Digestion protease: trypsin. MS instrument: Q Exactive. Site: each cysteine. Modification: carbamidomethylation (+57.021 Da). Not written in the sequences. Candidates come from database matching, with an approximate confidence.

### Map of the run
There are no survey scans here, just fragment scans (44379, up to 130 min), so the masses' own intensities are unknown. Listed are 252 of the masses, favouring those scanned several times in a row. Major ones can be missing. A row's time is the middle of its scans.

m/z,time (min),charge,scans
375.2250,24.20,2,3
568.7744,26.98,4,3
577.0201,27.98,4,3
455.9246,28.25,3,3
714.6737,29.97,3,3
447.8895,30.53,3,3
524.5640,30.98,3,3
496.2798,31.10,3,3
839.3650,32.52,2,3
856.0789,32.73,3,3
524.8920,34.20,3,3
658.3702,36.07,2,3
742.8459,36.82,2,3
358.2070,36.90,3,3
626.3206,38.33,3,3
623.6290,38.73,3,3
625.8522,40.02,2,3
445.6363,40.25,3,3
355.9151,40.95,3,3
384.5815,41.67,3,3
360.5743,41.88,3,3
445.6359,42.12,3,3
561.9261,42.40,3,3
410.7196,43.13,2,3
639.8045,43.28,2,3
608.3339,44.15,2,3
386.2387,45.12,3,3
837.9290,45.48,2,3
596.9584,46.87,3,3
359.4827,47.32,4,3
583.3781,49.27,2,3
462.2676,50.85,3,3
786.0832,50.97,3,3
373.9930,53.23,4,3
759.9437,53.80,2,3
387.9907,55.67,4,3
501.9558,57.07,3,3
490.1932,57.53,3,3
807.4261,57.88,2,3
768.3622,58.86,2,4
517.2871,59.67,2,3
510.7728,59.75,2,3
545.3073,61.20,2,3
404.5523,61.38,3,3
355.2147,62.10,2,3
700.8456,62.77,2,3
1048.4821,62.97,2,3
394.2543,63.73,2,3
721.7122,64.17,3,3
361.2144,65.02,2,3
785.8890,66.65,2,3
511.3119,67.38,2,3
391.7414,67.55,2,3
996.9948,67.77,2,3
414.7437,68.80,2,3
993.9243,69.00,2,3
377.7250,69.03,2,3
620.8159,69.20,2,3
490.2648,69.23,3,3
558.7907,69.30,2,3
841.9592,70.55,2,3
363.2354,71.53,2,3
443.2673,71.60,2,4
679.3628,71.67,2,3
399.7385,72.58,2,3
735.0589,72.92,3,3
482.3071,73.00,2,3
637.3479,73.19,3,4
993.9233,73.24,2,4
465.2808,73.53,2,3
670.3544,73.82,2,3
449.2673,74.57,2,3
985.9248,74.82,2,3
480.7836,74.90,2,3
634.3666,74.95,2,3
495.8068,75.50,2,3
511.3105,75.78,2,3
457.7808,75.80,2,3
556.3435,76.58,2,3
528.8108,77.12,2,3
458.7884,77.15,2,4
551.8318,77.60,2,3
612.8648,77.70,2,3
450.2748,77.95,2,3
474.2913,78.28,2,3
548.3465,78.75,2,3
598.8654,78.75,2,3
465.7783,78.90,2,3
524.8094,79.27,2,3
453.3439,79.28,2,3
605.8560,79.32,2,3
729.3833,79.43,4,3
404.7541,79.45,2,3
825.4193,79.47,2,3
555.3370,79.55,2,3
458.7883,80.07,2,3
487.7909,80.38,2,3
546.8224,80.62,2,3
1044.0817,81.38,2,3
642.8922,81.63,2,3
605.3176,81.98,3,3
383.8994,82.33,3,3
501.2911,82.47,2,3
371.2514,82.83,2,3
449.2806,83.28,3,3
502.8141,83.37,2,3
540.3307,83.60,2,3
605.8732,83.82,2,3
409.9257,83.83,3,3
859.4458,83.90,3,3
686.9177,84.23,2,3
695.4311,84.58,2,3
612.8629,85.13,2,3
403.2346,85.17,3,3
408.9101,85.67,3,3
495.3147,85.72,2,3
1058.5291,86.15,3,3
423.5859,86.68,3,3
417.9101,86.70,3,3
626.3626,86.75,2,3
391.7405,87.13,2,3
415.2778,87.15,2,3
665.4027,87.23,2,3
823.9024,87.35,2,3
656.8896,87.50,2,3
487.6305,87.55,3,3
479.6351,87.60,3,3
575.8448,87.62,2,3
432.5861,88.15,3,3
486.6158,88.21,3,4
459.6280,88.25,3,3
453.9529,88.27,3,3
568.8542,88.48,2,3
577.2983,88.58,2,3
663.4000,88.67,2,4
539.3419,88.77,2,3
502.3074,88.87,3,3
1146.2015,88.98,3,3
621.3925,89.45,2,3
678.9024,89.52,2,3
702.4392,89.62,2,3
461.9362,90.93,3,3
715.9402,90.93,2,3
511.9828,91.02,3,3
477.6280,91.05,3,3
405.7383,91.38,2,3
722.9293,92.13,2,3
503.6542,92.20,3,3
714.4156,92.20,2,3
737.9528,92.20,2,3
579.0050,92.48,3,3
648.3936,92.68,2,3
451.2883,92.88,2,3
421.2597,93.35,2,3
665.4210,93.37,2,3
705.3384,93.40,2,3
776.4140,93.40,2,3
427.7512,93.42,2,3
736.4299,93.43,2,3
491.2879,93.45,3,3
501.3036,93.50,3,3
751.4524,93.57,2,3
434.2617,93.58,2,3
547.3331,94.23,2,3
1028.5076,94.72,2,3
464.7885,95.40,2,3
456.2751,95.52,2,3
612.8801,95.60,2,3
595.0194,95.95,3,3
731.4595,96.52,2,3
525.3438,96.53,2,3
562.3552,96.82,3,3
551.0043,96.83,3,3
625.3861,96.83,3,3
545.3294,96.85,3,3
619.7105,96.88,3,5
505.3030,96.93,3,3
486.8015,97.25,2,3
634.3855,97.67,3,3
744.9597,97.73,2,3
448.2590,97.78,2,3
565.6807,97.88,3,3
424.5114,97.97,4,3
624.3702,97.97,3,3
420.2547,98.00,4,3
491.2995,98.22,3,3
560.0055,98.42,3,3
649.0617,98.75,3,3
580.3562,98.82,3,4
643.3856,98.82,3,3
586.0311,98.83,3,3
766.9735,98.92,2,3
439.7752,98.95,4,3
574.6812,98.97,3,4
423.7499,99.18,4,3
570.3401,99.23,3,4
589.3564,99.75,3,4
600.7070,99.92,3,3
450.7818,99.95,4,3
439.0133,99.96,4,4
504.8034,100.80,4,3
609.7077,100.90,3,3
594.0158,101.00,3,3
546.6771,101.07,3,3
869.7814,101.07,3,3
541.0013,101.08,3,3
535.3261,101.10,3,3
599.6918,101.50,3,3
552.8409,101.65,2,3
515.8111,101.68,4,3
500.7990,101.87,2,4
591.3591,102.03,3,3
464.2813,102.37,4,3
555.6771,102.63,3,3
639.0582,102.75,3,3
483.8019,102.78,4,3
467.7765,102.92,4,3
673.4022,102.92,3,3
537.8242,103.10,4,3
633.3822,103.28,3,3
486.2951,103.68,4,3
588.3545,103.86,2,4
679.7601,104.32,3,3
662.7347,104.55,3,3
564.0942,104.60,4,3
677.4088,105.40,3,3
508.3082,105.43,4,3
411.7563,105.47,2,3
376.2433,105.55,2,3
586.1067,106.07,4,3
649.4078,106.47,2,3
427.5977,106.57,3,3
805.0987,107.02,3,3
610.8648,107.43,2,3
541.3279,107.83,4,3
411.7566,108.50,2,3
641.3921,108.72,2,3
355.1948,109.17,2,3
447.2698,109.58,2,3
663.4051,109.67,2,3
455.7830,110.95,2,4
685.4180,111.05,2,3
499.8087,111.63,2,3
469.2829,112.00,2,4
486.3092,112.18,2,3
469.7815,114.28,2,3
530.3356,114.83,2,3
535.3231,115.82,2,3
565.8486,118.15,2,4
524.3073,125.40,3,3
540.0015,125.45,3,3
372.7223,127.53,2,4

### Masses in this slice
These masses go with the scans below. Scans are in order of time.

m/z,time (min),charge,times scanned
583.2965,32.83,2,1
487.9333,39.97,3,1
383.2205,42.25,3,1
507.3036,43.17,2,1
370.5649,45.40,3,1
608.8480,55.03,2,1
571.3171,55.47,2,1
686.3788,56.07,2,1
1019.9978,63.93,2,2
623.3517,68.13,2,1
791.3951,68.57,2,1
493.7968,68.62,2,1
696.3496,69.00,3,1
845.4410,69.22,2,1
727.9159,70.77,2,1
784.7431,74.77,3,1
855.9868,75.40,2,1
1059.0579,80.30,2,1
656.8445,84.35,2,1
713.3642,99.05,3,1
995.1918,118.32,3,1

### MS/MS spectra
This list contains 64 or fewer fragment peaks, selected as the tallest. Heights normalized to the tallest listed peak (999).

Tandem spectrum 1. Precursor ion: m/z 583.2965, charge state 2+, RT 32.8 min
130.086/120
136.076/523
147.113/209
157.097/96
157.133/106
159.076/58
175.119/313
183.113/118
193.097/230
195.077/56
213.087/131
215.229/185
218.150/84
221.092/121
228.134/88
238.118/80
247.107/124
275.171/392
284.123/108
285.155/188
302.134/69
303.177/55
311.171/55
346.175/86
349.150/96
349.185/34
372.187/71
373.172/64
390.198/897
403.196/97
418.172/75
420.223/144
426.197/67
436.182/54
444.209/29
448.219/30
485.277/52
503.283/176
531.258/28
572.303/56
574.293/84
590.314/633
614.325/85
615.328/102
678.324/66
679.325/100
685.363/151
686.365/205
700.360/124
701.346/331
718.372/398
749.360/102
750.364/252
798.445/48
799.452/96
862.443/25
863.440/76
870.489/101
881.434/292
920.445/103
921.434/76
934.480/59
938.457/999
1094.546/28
Identified fragments:
mz,ion
147.113,y(1) +K
218.150,y(2) +A
275.171,y(3) +G
390.198,y(4) +D
503.283,y(5) +I
590.314,y(6) +S
718.372,y(7) +Q
881.434,y(8) +Y
938.457,y(9) +G
1094.546,y(11) +GV
228.134,b(3) +AGV
285.155,b(4) +G
448.219,b(5) +Y
130.086,y(1)-NH3
372.187,y(4)-H2O
373.172,y(4)-NH3
572.303,y(6)-H2O
700.360,y(7)-H2O
701.346,y(7)-NH3
920.445,y(9)-H2O
921.434,y(9)-NH3
420.223,a(5)
574.293,precursor-H2O 2+
157.097,GV internal
193.097,GY-CO internal
221.092,GY internal
349.150,GYQ internal
436.182,GYQS internal
444.209,QSID internal
136.076,immonium Y
Leading candidate: AGVGYQSIDGAK - high, 99%

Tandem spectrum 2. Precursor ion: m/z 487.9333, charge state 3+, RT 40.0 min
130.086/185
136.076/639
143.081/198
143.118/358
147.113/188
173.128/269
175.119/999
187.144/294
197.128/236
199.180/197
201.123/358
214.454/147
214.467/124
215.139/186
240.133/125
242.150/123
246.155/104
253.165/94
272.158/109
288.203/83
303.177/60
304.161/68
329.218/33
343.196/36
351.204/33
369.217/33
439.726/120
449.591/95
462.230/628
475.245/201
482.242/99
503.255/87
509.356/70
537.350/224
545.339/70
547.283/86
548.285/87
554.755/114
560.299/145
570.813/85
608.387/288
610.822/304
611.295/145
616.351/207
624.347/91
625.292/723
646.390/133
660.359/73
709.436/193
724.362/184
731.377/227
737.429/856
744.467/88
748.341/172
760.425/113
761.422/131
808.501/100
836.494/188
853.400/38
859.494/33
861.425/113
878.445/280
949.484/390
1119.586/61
Identified fragments:
mz,ion
175.119,y(1) +R
246.155,y(2) +A
616.351,y(5) +KNQ
731.377,y(6) +D
878.445,y(7) +F
439.726,y(7) 2+
949.484,y(8) +A
475.245,y(8) 2+
1119.586,y(10) +GI
560.299,y(10) 2+
610.822,y(11) 2+ +T
660.359,y(12) 2+ +V
143.081,b(2) +AA
242.150,b(3) +V
343.196,b(4) +T
861.425,y(7)-NH3
272.158,AVT internal
Leading candidate: AAVTGIAFDKNQAR - high, 99%

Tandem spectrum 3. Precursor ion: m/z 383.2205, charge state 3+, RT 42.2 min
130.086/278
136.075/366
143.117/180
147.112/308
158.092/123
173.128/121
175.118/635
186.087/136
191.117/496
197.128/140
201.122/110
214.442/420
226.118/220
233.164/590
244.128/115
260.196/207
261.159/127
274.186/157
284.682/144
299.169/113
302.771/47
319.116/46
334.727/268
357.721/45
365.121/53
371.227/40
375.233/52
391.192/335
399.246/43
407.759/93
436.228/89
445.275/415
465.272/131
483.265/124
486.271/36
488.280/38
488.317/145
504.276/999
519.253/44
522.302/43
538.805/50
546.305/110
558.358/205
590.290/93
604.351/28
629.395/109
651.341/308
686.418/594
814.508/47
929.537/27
Identified fragments:
mz,ion
147.112,y(1) +K
260.196,y(2) +L
445.275,y(4) +GQ
558.358,y(5) +L
629.395,y(6) +A
686.418,y(7) +G
814.508,y(8) +K
407.759,y(8) 2+
929.537,y(9) +N[+0.9840]
465.272,y(9) 2+
538.805,y(10) 2+ +F
519.253,b(5)
590.290,b(6) +A
130.086,y(1)-NH3
371.227,y(3)-NH3
399.246,y(8)-NH3 2+
191.117,a(2)
299.169,LGQ internal
391.192,FN[+0.9840]K internal
Leading candidate: AFN[+0.9840]KGALGQLK - high, 99%

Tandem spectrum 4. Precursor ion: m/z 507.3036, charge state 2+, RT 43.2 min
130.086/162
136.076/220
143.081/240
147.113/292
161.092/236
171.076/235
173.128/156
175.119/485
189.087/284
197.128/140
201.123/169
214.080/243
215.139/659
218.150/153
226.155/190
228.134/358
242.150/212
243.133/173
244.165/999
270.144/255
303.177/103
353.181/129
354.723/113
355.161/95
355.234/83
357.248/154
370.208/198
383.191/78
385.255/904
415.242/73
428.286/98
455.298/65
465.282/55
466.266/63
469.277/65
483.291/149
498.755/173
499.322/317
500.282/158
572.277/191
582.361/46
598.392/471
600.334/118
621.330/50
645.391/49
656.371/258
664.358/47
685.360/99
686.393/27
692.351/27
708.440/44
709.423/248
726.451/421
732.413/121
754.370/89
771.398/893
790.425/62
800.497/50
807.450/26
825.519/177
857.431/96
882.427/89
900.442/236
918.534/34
Identified fragments:
mz,ion
147.113,y(1) +K
244.165,y(2) +P
357.248,y(3) +L
428.286,y(4) +A
499.322,y(5) +A
598.392,y(6) +V
726.451,y(7) +Q
825.519,y(8) +V
189.087,b(2) +ST
130.086,y(1)-NH3
226.155,y(2)-H2O
709.423,y(7)-NH3
171.076,b(2)-H2O
270.144,b(3)-H2O
161.092,a(2)
242.150,VAA internal
355.234,VAAL internal
370.208,QVAA internal
Leading candidate: STVQVAALPK - high, 99%

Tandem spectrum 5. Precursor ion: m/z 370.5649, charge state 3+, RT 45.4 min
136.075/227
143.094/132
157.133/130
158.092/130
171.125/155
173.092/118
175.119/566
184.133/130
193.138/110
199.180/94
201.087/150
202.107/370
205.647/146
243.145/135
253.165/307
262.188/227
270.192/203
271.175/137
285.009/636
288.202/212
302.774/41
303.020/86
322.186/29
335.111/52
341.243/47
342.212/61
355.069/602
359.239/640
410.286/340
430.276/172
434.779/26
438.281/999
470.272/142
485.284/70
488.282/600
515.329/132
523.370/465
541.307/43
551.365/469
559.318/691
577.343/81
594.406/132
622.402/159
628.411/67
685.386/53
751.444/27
Identified fragments:
mz,ion
175.119,y(1) +R
288.202,y(2) +L
359.239,y(3) +A
488.282,y(4) +E
559.318,y(5) +A
270.192,b(2) +LR
438.281,b(4) +PA
551.365,b(5) +I
622.402,b(6) +A
751.444,b(7) +E
158.092,y(1)-NH3
271.175,y(2)-NH3
342.212,y(3)-NH3
470.272,y(4)-H2O
541.307,y(5)-H2O
253.165,b(2)-NH3
410.286,a(4)
523.370,a(5)
594.406,a(6)
173.092,AE-CO internal
201.087,AE internal
Leading candidate: LRPAIAEALR - high, 99%

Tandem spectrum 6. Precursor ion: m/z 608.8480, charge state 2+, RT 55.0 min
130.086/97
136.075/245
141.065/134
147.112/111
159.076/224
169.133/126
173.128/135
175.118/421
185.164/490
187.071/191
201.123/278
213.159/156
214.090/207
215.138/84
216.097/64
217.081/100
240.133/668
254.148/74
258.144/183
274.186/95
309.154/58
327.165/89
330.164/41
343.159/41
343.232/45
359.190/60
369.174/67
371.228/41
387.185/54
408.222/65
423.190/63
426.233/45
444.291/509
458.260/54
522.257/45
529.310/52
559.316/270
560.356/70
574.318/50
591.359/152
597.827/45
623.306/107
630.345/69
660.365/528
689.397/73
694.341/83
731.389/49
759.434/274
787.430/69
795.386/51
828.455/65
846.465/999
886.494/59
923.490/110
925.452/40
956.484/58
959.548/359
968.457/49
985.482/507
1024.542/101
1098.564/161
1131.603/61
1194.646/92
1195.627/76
Identified fragments:
mz,ion
175.118,y(1) +R
274.186,y(2) +V
444.291,y(4) +GI
559.316,y(5) +D
660.365,y(6) +T
759.434,y(7) +V
846.465,y(8) +S
959.548,y(9) +I
159.076,b(2) +GT
258.144,b(3) +V
371.228,b(4) +I
458.260,b(5) +S
828.455,y(8)-H2O
141.065,b(2)-H2O
240.133,b(3)-H2O
343.232,a(4)
173.128,TV-CO internal
185.164,VI-CO internal
201.123,TV internal
213.159,VI internal
217.081,TD internal
387.185,TDGI internal
Leading candidate: GTVISVTDGIVR - high, 99%

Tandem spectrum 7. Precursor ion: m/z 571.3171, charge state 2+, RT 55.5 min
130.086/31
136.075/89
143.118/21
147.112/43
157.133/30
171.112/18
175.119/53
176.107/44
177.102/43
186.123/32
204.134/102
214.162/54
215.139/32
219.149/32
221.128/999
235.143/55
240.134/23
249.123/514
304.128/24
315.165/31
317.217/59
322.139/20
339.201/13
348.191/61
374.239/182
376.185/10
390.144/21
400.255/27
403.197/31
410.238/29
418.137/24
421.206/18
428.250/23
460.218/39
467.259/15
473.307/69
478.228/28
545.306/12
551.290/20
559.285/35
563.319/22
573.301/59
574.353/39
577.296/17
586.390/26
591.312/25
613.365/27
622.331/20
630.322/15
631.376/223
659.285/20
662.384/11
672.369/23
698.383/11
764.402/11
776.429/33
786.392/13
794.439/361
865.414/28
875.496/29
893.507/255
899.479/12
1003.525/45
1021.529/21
Identified fragments:
mz,ion
147.112,y(1) +K
204.134,y(2) +G
317.217,y(3) +I
374.239,y(4) +G
473.307,y(5) +V
574.353,y(6) +T
631.376,y(7) +G
794.439,y(8) +Y
893.507,y(9) +V
249.123,b(2) +TF
348.191,b(3) +V
130.086,y(1)-NH3
186.123,y(2)-H2O
613.365,y(7)-H2O
776.429,y(8)-H2O
875.496,y(9)-H2O
221.128,a(2)
143.118,GI-CO internal
171.112,GI internal
304.128,YGT-H2O internal
315.165,GTVG internal
322.139,YGT internal
421.206,VYGT internal
136.075,immonium Y
Leading candidate: TFVYGTVGIGK - high, 99%

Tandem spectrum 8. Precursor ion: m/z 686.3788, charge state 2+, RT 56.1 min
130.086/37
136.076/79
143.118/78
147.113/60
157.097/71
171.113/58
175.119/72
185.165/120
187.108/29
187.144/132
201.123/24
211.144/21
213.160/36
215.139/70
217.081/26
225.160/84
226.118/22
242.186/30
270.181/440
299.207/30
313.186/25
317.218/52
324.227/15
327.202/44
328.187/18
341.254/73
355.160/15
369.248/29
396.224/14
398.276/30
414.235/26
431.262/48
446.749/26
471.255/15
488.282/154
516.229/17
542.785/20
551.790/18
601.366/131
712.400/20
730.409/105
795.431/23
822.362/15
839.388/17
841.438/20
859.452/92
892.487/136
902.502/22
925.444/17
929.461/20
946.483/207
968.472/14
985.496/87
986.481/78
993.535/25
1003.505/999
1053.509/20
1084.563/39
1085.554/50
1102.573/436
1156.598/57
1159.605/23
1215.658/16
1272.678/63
Identified fragments:
mz,ion
147.113,y(1) +K
317.218,y(3) +GL
431.262,y(4) +N
488.282,y(5) +G
601.366,y(6) +L
730.409,y(7) +E
859.452,y(8) +E
946.483,y(9) +S
1003.505,y(10) +G
1102.573,y(11) +V
551.790,y(11) 2+
1215.658,y(12) +I
1272.678,y(13) +G
157.097,b(2) +VG
270.181,b(3) +I
369.248,b(4) +V
130.086,y(1)-NH3
299.207,y(3)-H2O
414.235,y(4)-NH3
471.255,y(5)-NH3
712.400,y(7)-H2O
841.438,y(8)-H2O
929.461,y(9)-NH3
985.496,y(10)-H2O
986.481,y(10)-NH3
1084.563,y(11)-H2O
1085.554,y(11)-NH3
542.785,y(11)-H2O 2+
242.186,a(3)
341.254,a(4)
143.118,GI-CO internal
171.113,GI internal
185.165,IV-CO internal
213.160,IV internal
217.081,SE internal
327.202,GIVG internal
Leading candidate: VGIVGSEELGNGLK - high, 99%

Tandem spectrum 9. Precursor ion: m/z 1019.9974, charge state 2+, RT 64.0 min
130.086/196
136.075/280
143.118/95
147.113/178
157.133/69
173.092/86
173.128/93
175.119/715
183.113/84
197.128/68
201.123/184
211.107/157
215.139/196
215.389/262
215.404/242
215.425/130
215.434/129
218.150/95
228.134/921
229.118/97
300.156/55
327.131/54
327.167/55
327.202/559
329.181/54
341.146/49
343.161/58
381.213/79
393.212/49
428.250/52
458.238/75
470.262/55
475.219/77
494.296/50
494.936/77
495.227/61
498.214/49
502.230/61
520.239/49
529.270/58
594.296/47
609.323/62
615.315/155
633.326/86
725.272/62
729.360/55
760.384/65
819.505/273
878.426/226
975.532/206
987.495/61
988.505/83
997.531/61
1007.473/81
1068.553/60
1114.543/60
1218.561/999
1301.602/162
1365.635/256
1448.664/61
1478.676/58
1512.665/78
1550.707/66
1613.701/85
Identified fragments:
mz,ion
147.113,y(1) +K
218.150,y(2) +A
381.213,y(3) +Y
494.296,y(4) +L
609.323,y(5) +D
878.426,y(8) +GPD
1007.473,y(9) +E
1512.665,y(13)
1613.701,y(14) +T
228.134,b(2) +VQ
327.202,b(3) +V
130.086,y(1)-NH3
201.123,y(2)-NH3
495.227,y(9)-H2O 2+
1301.602,y(12)-CH4SO
1448.664,y(13)-CH4SO
211.107,b(2)-NH3
229.118,DL internal
341.146,PNE internal
428.250,QVVT internal
136.075,immonium Y
Leading candidate: VQVVTFM[+15.9949]PNEGPDDLYAK - high, 99%

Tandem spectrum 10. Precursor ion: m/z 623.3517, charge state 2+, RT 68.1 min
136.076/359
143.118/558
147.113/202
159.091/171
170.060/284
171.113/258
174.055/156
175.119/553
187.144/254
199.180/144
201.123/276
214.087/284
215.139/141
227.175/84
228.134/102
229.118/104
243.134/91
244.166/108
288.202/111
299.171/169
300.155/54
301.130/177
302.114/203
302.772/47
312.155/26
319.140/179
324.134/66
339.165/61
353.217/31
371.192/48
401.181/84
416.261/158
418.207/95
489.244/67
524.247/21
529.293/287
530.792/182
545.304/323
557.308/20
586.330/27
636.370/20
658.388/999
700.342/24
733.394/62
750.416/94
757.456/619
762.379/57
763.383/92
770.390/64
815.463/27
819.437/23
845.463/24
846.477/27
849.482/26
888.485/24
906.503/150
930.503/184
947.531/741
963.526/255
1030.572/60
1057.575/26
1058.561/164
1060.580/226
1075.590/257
Identified fragments:
mz,ion
175.119,y(1) +R
288.202,y(2) +I
416.261,y(3) +Q
545.304,y(4) +E
658.388,y(5) +I
757.456,y(6) +V
947.531,y(7) +W[+3.9949]
1075.590,y(8) +Q
171.113,b(2) +AV
299.171,b(3) +Q
489.244,b(4) +W[+3.9949]
930.503,y(7)-NH3
1057.575,y(8)-H2O
1058.561,y(8)-NH3
529.293,y(8)-H2O 2+
143.118,a(2)
215.139,IE-CO internal
228.134,VQ internal
243.134,IE internal
319.140,QW[+3.9949] internal
371.192,IEQ internal
418.207,VQW[+3.9949] internal
159.091,immonium W
Leading candidate: AVQW[+3.9949]VIEQIR - fairly high, 90%

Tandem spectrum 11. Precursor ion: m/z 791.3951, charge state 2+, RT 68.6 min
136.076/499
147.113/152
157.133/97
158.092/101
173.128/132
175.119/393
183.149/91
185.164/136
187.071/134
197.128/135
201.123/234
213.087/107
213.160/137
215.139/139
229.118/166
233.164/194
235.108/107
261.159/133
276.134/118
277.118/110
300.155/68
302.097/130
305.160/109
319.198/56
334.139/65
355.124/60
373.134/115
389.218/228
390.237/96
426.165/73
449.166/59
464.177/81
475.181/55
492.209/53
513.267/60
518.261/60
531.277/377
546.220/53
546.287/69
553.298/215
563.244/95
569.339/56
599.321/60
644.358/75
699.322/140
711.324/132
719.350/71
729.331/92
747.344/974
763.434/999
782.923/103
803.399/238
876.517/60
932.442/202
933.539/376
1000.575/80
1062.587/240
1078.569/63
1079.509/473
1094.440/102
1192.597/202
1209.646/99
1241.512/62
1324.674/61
Identified fragments:
mz,ion
147.113,y(1) +K
390.237,y(4) +GSV
553.298,y(5) +Y
763.434,y(7) +PI
876.517,y(8) +I
933.539,y(9) +G
1062.587,y(10) +E
1209.646,y(11) +F
1324.674,y(12) +D
373.134,b(4)
355.124,b(4)-H2O
300.155,EGI internal
302.097,GED internal
334.139,FEG internal
449.166,GEDF internal
518.261,PIYGS internal
136.076,immonium Y
Leading candidate: AGEDFEGIPIYGSVK - high, 99%

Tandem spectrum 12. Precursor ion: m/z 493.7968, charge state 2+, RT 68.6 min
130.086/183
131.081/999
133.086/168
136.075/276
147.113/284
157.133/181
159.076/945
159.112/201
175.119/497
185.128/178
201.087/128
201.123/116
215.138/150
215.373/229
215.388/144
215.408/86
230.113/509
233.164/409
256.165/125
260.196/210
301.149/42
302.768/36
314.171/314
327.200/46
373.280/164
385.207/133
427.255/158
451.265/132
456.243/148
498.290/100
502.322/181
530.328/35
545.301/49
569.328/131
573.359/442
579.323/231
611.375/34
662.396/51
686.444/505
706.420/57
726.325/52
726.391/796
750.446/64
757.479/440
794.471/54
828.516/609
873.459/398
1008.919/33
Identified fragments: no assignments
Leading candidate: none found

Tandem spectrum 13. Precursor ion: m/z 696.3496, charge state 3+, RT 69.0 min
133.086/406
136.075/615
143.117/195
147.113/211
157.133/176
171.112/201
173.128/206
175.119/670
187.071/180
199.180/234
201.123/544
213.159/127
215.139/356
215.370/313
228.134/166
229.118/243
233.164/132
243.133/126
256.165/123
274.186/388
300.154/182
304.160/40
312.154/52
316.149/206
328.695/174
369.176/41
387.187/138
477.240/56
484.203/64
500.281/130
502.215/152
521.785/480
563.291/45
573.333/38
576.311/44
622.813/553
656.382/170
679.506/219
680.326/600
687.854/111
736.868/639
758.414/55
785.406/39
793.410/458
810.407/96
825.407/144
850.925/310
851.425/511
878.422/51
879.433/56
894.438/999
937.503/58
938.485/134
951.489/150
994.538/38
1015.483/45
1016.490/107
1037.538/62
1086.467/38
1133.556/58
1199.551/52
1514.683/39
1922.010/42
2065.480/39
Identified fragments:
mz,ion
175.119,y(1) +R
274.186,y(2) +V
500.281,y(4) +PE
656.382,y(5) +R
328.695,y(5) 2+
521.785,y(9) 2+
622.813,y(11) 2+ +SD
680.326,y(12) 2+ +D
736.868,y(13) 2+ +L
793.410,y(14) 2+ +L
850.925,y(15) 2+ +D
894.438,y(16) 2+ +S
187.071,b(2) +AD
300.154,b(3) +I
387.187,b(4) +S
502.215,b(5) +D
369.176,b(4)-H2O
484.203,b(5)-H2O
173.128,IS-CO internal
201.123,IS internal
229.118,DI internal
316.149,DIS internal
851.425,y(15) 2+ iso1
Leading candidate: ADISDLLDSDSLADRPEVR - high, 99%

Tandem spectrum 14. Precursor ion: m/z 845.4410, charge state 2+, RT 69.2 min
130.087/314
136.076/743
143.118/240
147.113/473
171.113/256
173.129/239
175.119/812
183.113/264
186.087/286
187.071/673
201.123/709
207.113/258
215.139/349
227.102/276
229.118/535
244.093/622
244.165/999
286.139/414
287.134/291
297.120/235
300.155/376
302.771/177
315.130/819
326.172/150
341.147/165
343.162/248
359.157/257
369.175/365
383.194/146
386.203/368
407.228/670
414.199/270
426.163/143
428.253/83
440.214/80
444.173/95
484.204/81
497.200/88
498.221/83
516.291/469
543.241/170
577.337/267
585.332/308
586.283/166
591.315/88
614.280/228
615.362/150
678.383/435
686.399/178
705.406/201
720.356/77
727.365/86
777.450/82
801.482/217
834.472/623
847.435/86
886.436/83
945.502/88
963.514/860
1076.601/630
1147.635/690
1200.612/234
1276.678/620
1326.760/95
Identified fragments:
mz,ion
147.113,y(1) +K
244.165,y(2) +P
963.514,y(8)
1147.635,y(10) +IA
1276.678,y(11) +E
229.118,b(2) +Q[+0.9840]V
300.155,b(3) +A
414.199,b(4) +N
543.241,b(5) +E
727.365,b(7) +IA
130.087,y(1)-NH3
945.502,y(8)-H2O
201.123,a(2)
386.203,a(4)
297.120,ANE-H2O internal
315.130,ANE internal
343.162,DIN internal
136.076,immonium Y
Leading candidate: Q[+0.9840]VANEIALYDINTPK - medium, 70%; or Q[+0.9840]VANEAILYDINTPK - very low, 25%

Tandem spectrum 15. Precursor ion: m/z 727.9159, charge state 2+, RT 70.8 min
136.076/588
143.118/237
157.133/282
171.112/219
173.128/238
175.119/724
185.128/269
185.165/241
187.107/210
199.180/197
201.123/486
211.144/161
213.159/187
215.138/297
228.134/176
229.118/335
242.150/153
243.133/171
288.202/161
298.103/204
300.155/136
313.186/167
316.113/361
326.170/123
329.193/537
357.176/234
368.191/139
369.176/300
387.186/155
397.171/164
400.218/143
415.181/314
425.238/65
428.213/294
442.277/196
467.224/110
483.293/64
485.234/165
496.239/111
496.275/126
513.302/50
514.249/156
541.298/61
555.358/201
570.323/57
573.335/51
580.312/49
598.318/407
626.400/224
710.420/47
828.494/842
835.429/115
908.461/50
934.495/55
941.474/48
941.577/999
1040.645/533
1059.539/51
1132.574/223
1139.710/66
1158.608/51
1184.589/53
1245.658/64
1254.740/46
Identified fragments:
mz,ion
175.119,y(1) +R
329.193,y(3) +PG
442.277,y(4) +I
555.358,y(5) +L
626.400,y(6) +A
828.494,y(8) +TT
941.577,y(9) +I
1040.645,y(10) +V
1139.710,y(11) +V
1254.740,y(12) +D
316.113,b(3) +Q[+0.9840]AD
415.181,b(4) +V
514.249,b(5) +V
710.420,y(7)-NH3
298.103,b(3)-H2O
397.171,b(4)-H2O
496.239,b(5)-H2O
387.186,a(4)
157.133,AL-CO internal
185.128,AL internal
185.165,VI-CO internal
211.144,IP internal
213.159,VI internal
215.138,IT internal
Leading candidate: Q[+0.9840]ADVVITTALIPGR - high, 99%

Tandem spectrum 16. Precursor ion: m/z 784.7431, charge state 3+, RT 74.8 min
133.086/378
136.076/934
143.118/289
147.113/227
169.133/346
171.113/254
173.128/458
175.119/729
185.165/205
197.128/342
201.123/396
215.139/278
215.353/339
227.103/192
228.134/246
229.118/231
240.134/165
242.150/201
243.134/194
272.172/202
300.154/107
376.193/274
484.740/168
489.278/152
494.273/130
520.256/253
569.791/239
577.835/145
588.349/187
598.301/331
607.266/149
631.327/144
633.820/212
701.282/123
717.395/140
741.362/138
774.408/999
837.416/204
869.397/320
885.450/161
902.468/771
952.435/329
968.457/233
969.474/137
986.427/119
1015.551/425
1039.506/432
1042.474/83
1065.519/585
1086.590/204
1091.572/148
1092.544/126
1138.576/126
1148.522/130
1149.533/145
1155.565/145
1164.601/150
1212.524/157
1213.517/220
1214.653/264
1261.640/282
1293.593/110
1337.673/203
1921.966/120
Identified fragments:
mz,ion
175.119,y(1) +R
376.193,y(4) +SGG
489.278,y(5) +L
588.349,y(6) +V
717.395,y(7) +E
774.408,y(8) +G
902.468,y(9) +Q
1015.551,y(10) +I
1086.590,y(11) +A
1214.653,y(13) +GA
869.397,b(8)
484.740,b(9) 2+ +V
1039.506,b(10) +A
520.256,b(10) 2+
1138.576,b(11) +V
569.791,b(11) 2+
598.301,b(12) 2+ +G
633.820,b(13) 2+ +A
1337.673,b(14) +A
885.450,y(9)-NH3
227.103,b(2)-NH3
143.118,AV-CO internal
171.113,AV internal
173.128,LS-CO internal
201.123,LS internal
228.134,AVG internal
229.118,EV internal
242.150,IQ internal
300.154,EAV internal
Leading candidate: KDVNPDEAVAVGAAIQGEVLSGGR - high, 99%

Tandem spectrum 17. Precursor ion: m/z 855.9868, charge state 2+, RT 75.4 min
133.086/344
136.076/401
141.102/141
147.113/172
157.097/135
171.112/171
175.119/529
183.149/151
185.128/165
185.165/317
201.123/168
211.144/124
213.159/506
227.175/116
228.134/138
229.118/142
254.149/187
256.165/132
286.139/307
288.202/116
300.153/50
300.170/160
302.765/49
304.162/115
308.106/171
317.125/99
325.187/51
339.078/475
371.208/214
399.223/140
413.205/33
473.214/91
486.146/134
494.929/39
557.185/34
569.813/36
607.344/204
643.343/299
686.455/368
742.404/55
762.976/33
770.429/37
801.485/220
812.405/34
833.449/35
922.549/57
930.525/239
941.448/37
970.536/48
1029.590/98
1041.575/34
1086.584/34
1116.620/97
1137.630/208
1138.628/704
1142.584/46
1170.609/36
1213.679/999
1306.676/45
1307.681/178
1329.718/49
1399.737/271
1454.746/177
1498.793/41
Identified fragments:
mz,ion
175.119,y(1) +R
288.202,y(2) +L
686.455,y(6)
801.485,y(7) +D
930.525,y(8) +E
1029.590,y(9) +V
1116.620,y(10) +S
1213.679,y(11) +P
607.344,y(11) 2+
1399.737,y(13) +GE
1498.793,y(14) +V
213.159,b(2) +VL
185.165,a(2)
286.139,VGE internal
399.223,LVGE internal
413.205,EPSV internal
Leading candidate: VLVGEPSVEDTIAILR - high, 99%

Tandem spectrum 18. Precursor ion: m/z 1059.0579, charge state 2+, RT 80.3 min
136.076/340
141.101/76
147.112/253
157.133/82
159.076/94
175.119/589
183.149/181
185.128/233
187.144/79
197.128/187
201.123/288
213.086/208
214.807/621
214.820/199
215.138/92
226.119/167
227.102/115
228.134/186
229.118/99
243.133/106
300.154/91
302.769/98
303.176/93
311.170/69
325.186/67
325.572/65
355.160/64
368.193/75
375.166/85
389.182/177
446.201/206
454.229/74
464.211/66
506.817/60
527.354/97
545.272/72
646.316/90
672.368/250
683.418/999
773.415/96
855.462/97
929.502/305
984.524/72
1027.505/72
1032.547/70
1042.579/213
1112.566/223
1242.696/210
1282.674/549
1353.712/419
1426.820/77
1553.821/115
Identified fragments:
mz,ion
175.119,y(1) +R
303.176,y(2) +Q
683.418,y(6)
855.462,y(8) +GD
1112.566,y(10) +EQ
1282.674,y(12) +GL
1353.712,y(13) +A
1553.821,y(15) +SL
226.119,b(3)-H2O
545.272,b(6)-H2O
300.154,GLE internal
Leading candidate: VSGTFASLAGLEQGDPLAVQR at M+1 - fairly high, 90%

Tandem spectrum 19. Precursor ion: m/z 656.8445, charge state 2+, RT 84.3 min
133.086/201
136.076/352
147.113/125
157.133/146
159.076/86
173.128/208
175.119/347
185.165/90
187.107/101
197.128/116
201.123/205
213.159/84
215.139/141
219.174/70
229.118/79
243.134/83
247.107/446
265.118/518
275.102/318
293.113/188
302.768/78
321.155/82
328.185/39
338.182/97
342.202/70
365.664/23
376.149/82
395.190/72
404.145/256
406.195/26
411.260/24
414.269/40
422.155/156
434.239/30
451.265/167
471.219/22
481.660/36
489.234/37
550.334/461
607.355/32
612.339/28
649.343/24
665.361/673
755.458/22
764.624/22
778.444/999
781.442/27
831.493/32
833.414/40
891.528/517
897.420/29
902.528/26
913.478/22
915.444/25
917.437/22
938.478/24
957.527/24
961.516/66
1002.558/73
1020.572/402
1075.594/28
Identified fragments:
mz,ion
175.119,y(1) +R
338.182,y(2) +Y
451.265,y(3) +L
550.334,y(4) +V
665.361,y(5) +D
778.444,y(6) +L
891.528,y(7) +I
1020.572,y(8) +E
293.113,b(2) +EY
422.155,b(3) +E
321.155,y(2)-NH3
434.239,y(3)-NH3
1002.558,y(8)-H2O
275.102,b(2)-H2O
404.145,b(3)-H2O
265.118,a(2)
185.165,VL-CO internal
201.123,LD-CO internal
213.159,VL internal
215.139,EI-CO internal
229.118,LD internal
243.134,EI internal
328.185,LDV internal
342.202,ILD internal
406.195,YEI internal
136.076,immonium Y
Leading candidate: EYEILDVLYR - high, 99%

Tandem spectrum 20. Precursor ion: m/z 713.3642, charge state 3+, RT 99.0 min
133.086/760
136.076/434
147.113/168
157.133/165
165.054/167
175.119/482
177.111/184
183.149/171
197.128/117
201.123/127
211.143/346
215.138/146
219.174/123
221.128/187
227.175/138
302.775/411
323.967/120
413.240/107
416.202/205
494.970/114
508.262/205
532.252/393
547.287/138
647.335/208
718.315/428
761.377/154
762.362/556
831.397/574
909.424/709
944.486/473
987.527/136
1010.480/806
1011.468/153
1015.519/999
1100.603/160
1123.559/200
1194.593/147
Identified fragments:
mz,ion
175.119,y(1) +R
647.335,y(5)
762.362,y(6) +D
909.424,y(7) +F
1010.480,y(8) +T
1123.559,y(9) +L
1194.593,y(10) +A
532.252,b(4)
718.315,b(6) +AD
831.397,b(7) +I
416.202,b(7) 2+
944.486,b(8) +L
1015.519,b(9) +A
508.262,b(9) 2+
987.527,a(9)
197.128,LT-H2O internal
215.138,LT internal
227.175,IL internal
413.240,ADIL internal
136.076,immonium Y
Leading candidate: YRPN[+0.9840]ADILALTFDELTER - fairly high, 95%

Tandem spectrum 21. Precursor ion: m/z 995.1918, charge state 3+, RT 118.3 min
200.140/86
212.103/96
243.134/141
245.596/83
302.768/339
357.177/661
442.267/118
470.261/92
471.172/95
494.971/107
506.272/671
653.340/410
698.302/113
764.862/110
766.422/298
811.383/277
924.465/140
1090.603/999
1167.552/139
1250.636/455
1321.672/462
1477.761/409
Identified fragments:
mz,ion
506.272,y(4)
653.340,y(5) +F
766.422,y(6) +L
1090.603,y(9) +PNI
1250.636,y(10) +C
1321.672,y(11) +A
1477.761,y(13) +GV
243.134,b(2) +LE
357.177,b(3) +N
470.261,b(4) +I
1167.552,b(10)
442.267,a(4)
212.103,PN internal
471.172,PEED internal
698.302,PEEDVQ internal
Leading candidate: LENIPEEDVQLLLGVACPNILFPYAR - fairly high, 90%

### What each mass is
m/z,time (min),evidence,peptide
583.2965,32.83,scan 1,AGVGYQSIDGAK
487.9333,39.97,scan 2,AAVTGIAFDKNQAR
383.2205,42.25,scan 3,AFN[+0.9840]KGALGQLK
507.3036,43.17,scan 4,STVQVAALPK
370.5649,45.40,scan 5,LRPAIAEALR
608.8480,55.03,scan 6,GTVISVTDGIVR
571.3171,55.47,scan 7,TFVYGTVGIGK
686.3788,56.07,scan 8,VGIVGSEELGNGLK
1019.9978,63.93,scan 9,VQVVTFM[+15.9949]PNEGPDDLYAK
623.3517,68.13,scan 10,AVQW[+3.9949]VIEQIR
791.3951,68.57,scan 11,AGEDFEGIPIYGSVK
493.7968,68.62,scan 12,not assigned
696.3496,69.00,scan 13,ADISDLLDSDSLADRPEVR
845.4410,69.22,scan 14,Q[+0.9840]VANEIALYDINTPK (uncertain)
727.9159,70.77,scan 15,Q[+0.9840]ADVVITTALIPGR
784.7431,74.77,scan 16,KDVNPDEAVAVGAAIQGEVLSGGR
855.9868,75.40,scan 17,VLVGEPSVEDTIAILR
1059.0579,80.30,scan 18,VSGTFASLAGLEQGDPLAVQR at M+1
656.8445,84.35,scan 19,EYEILDVLYR
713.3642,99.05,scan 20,YRPN[+0.9840]ADILALTFDELTER
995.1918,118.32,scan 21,LENIPEEDVQLLLGVACPNILFPYAR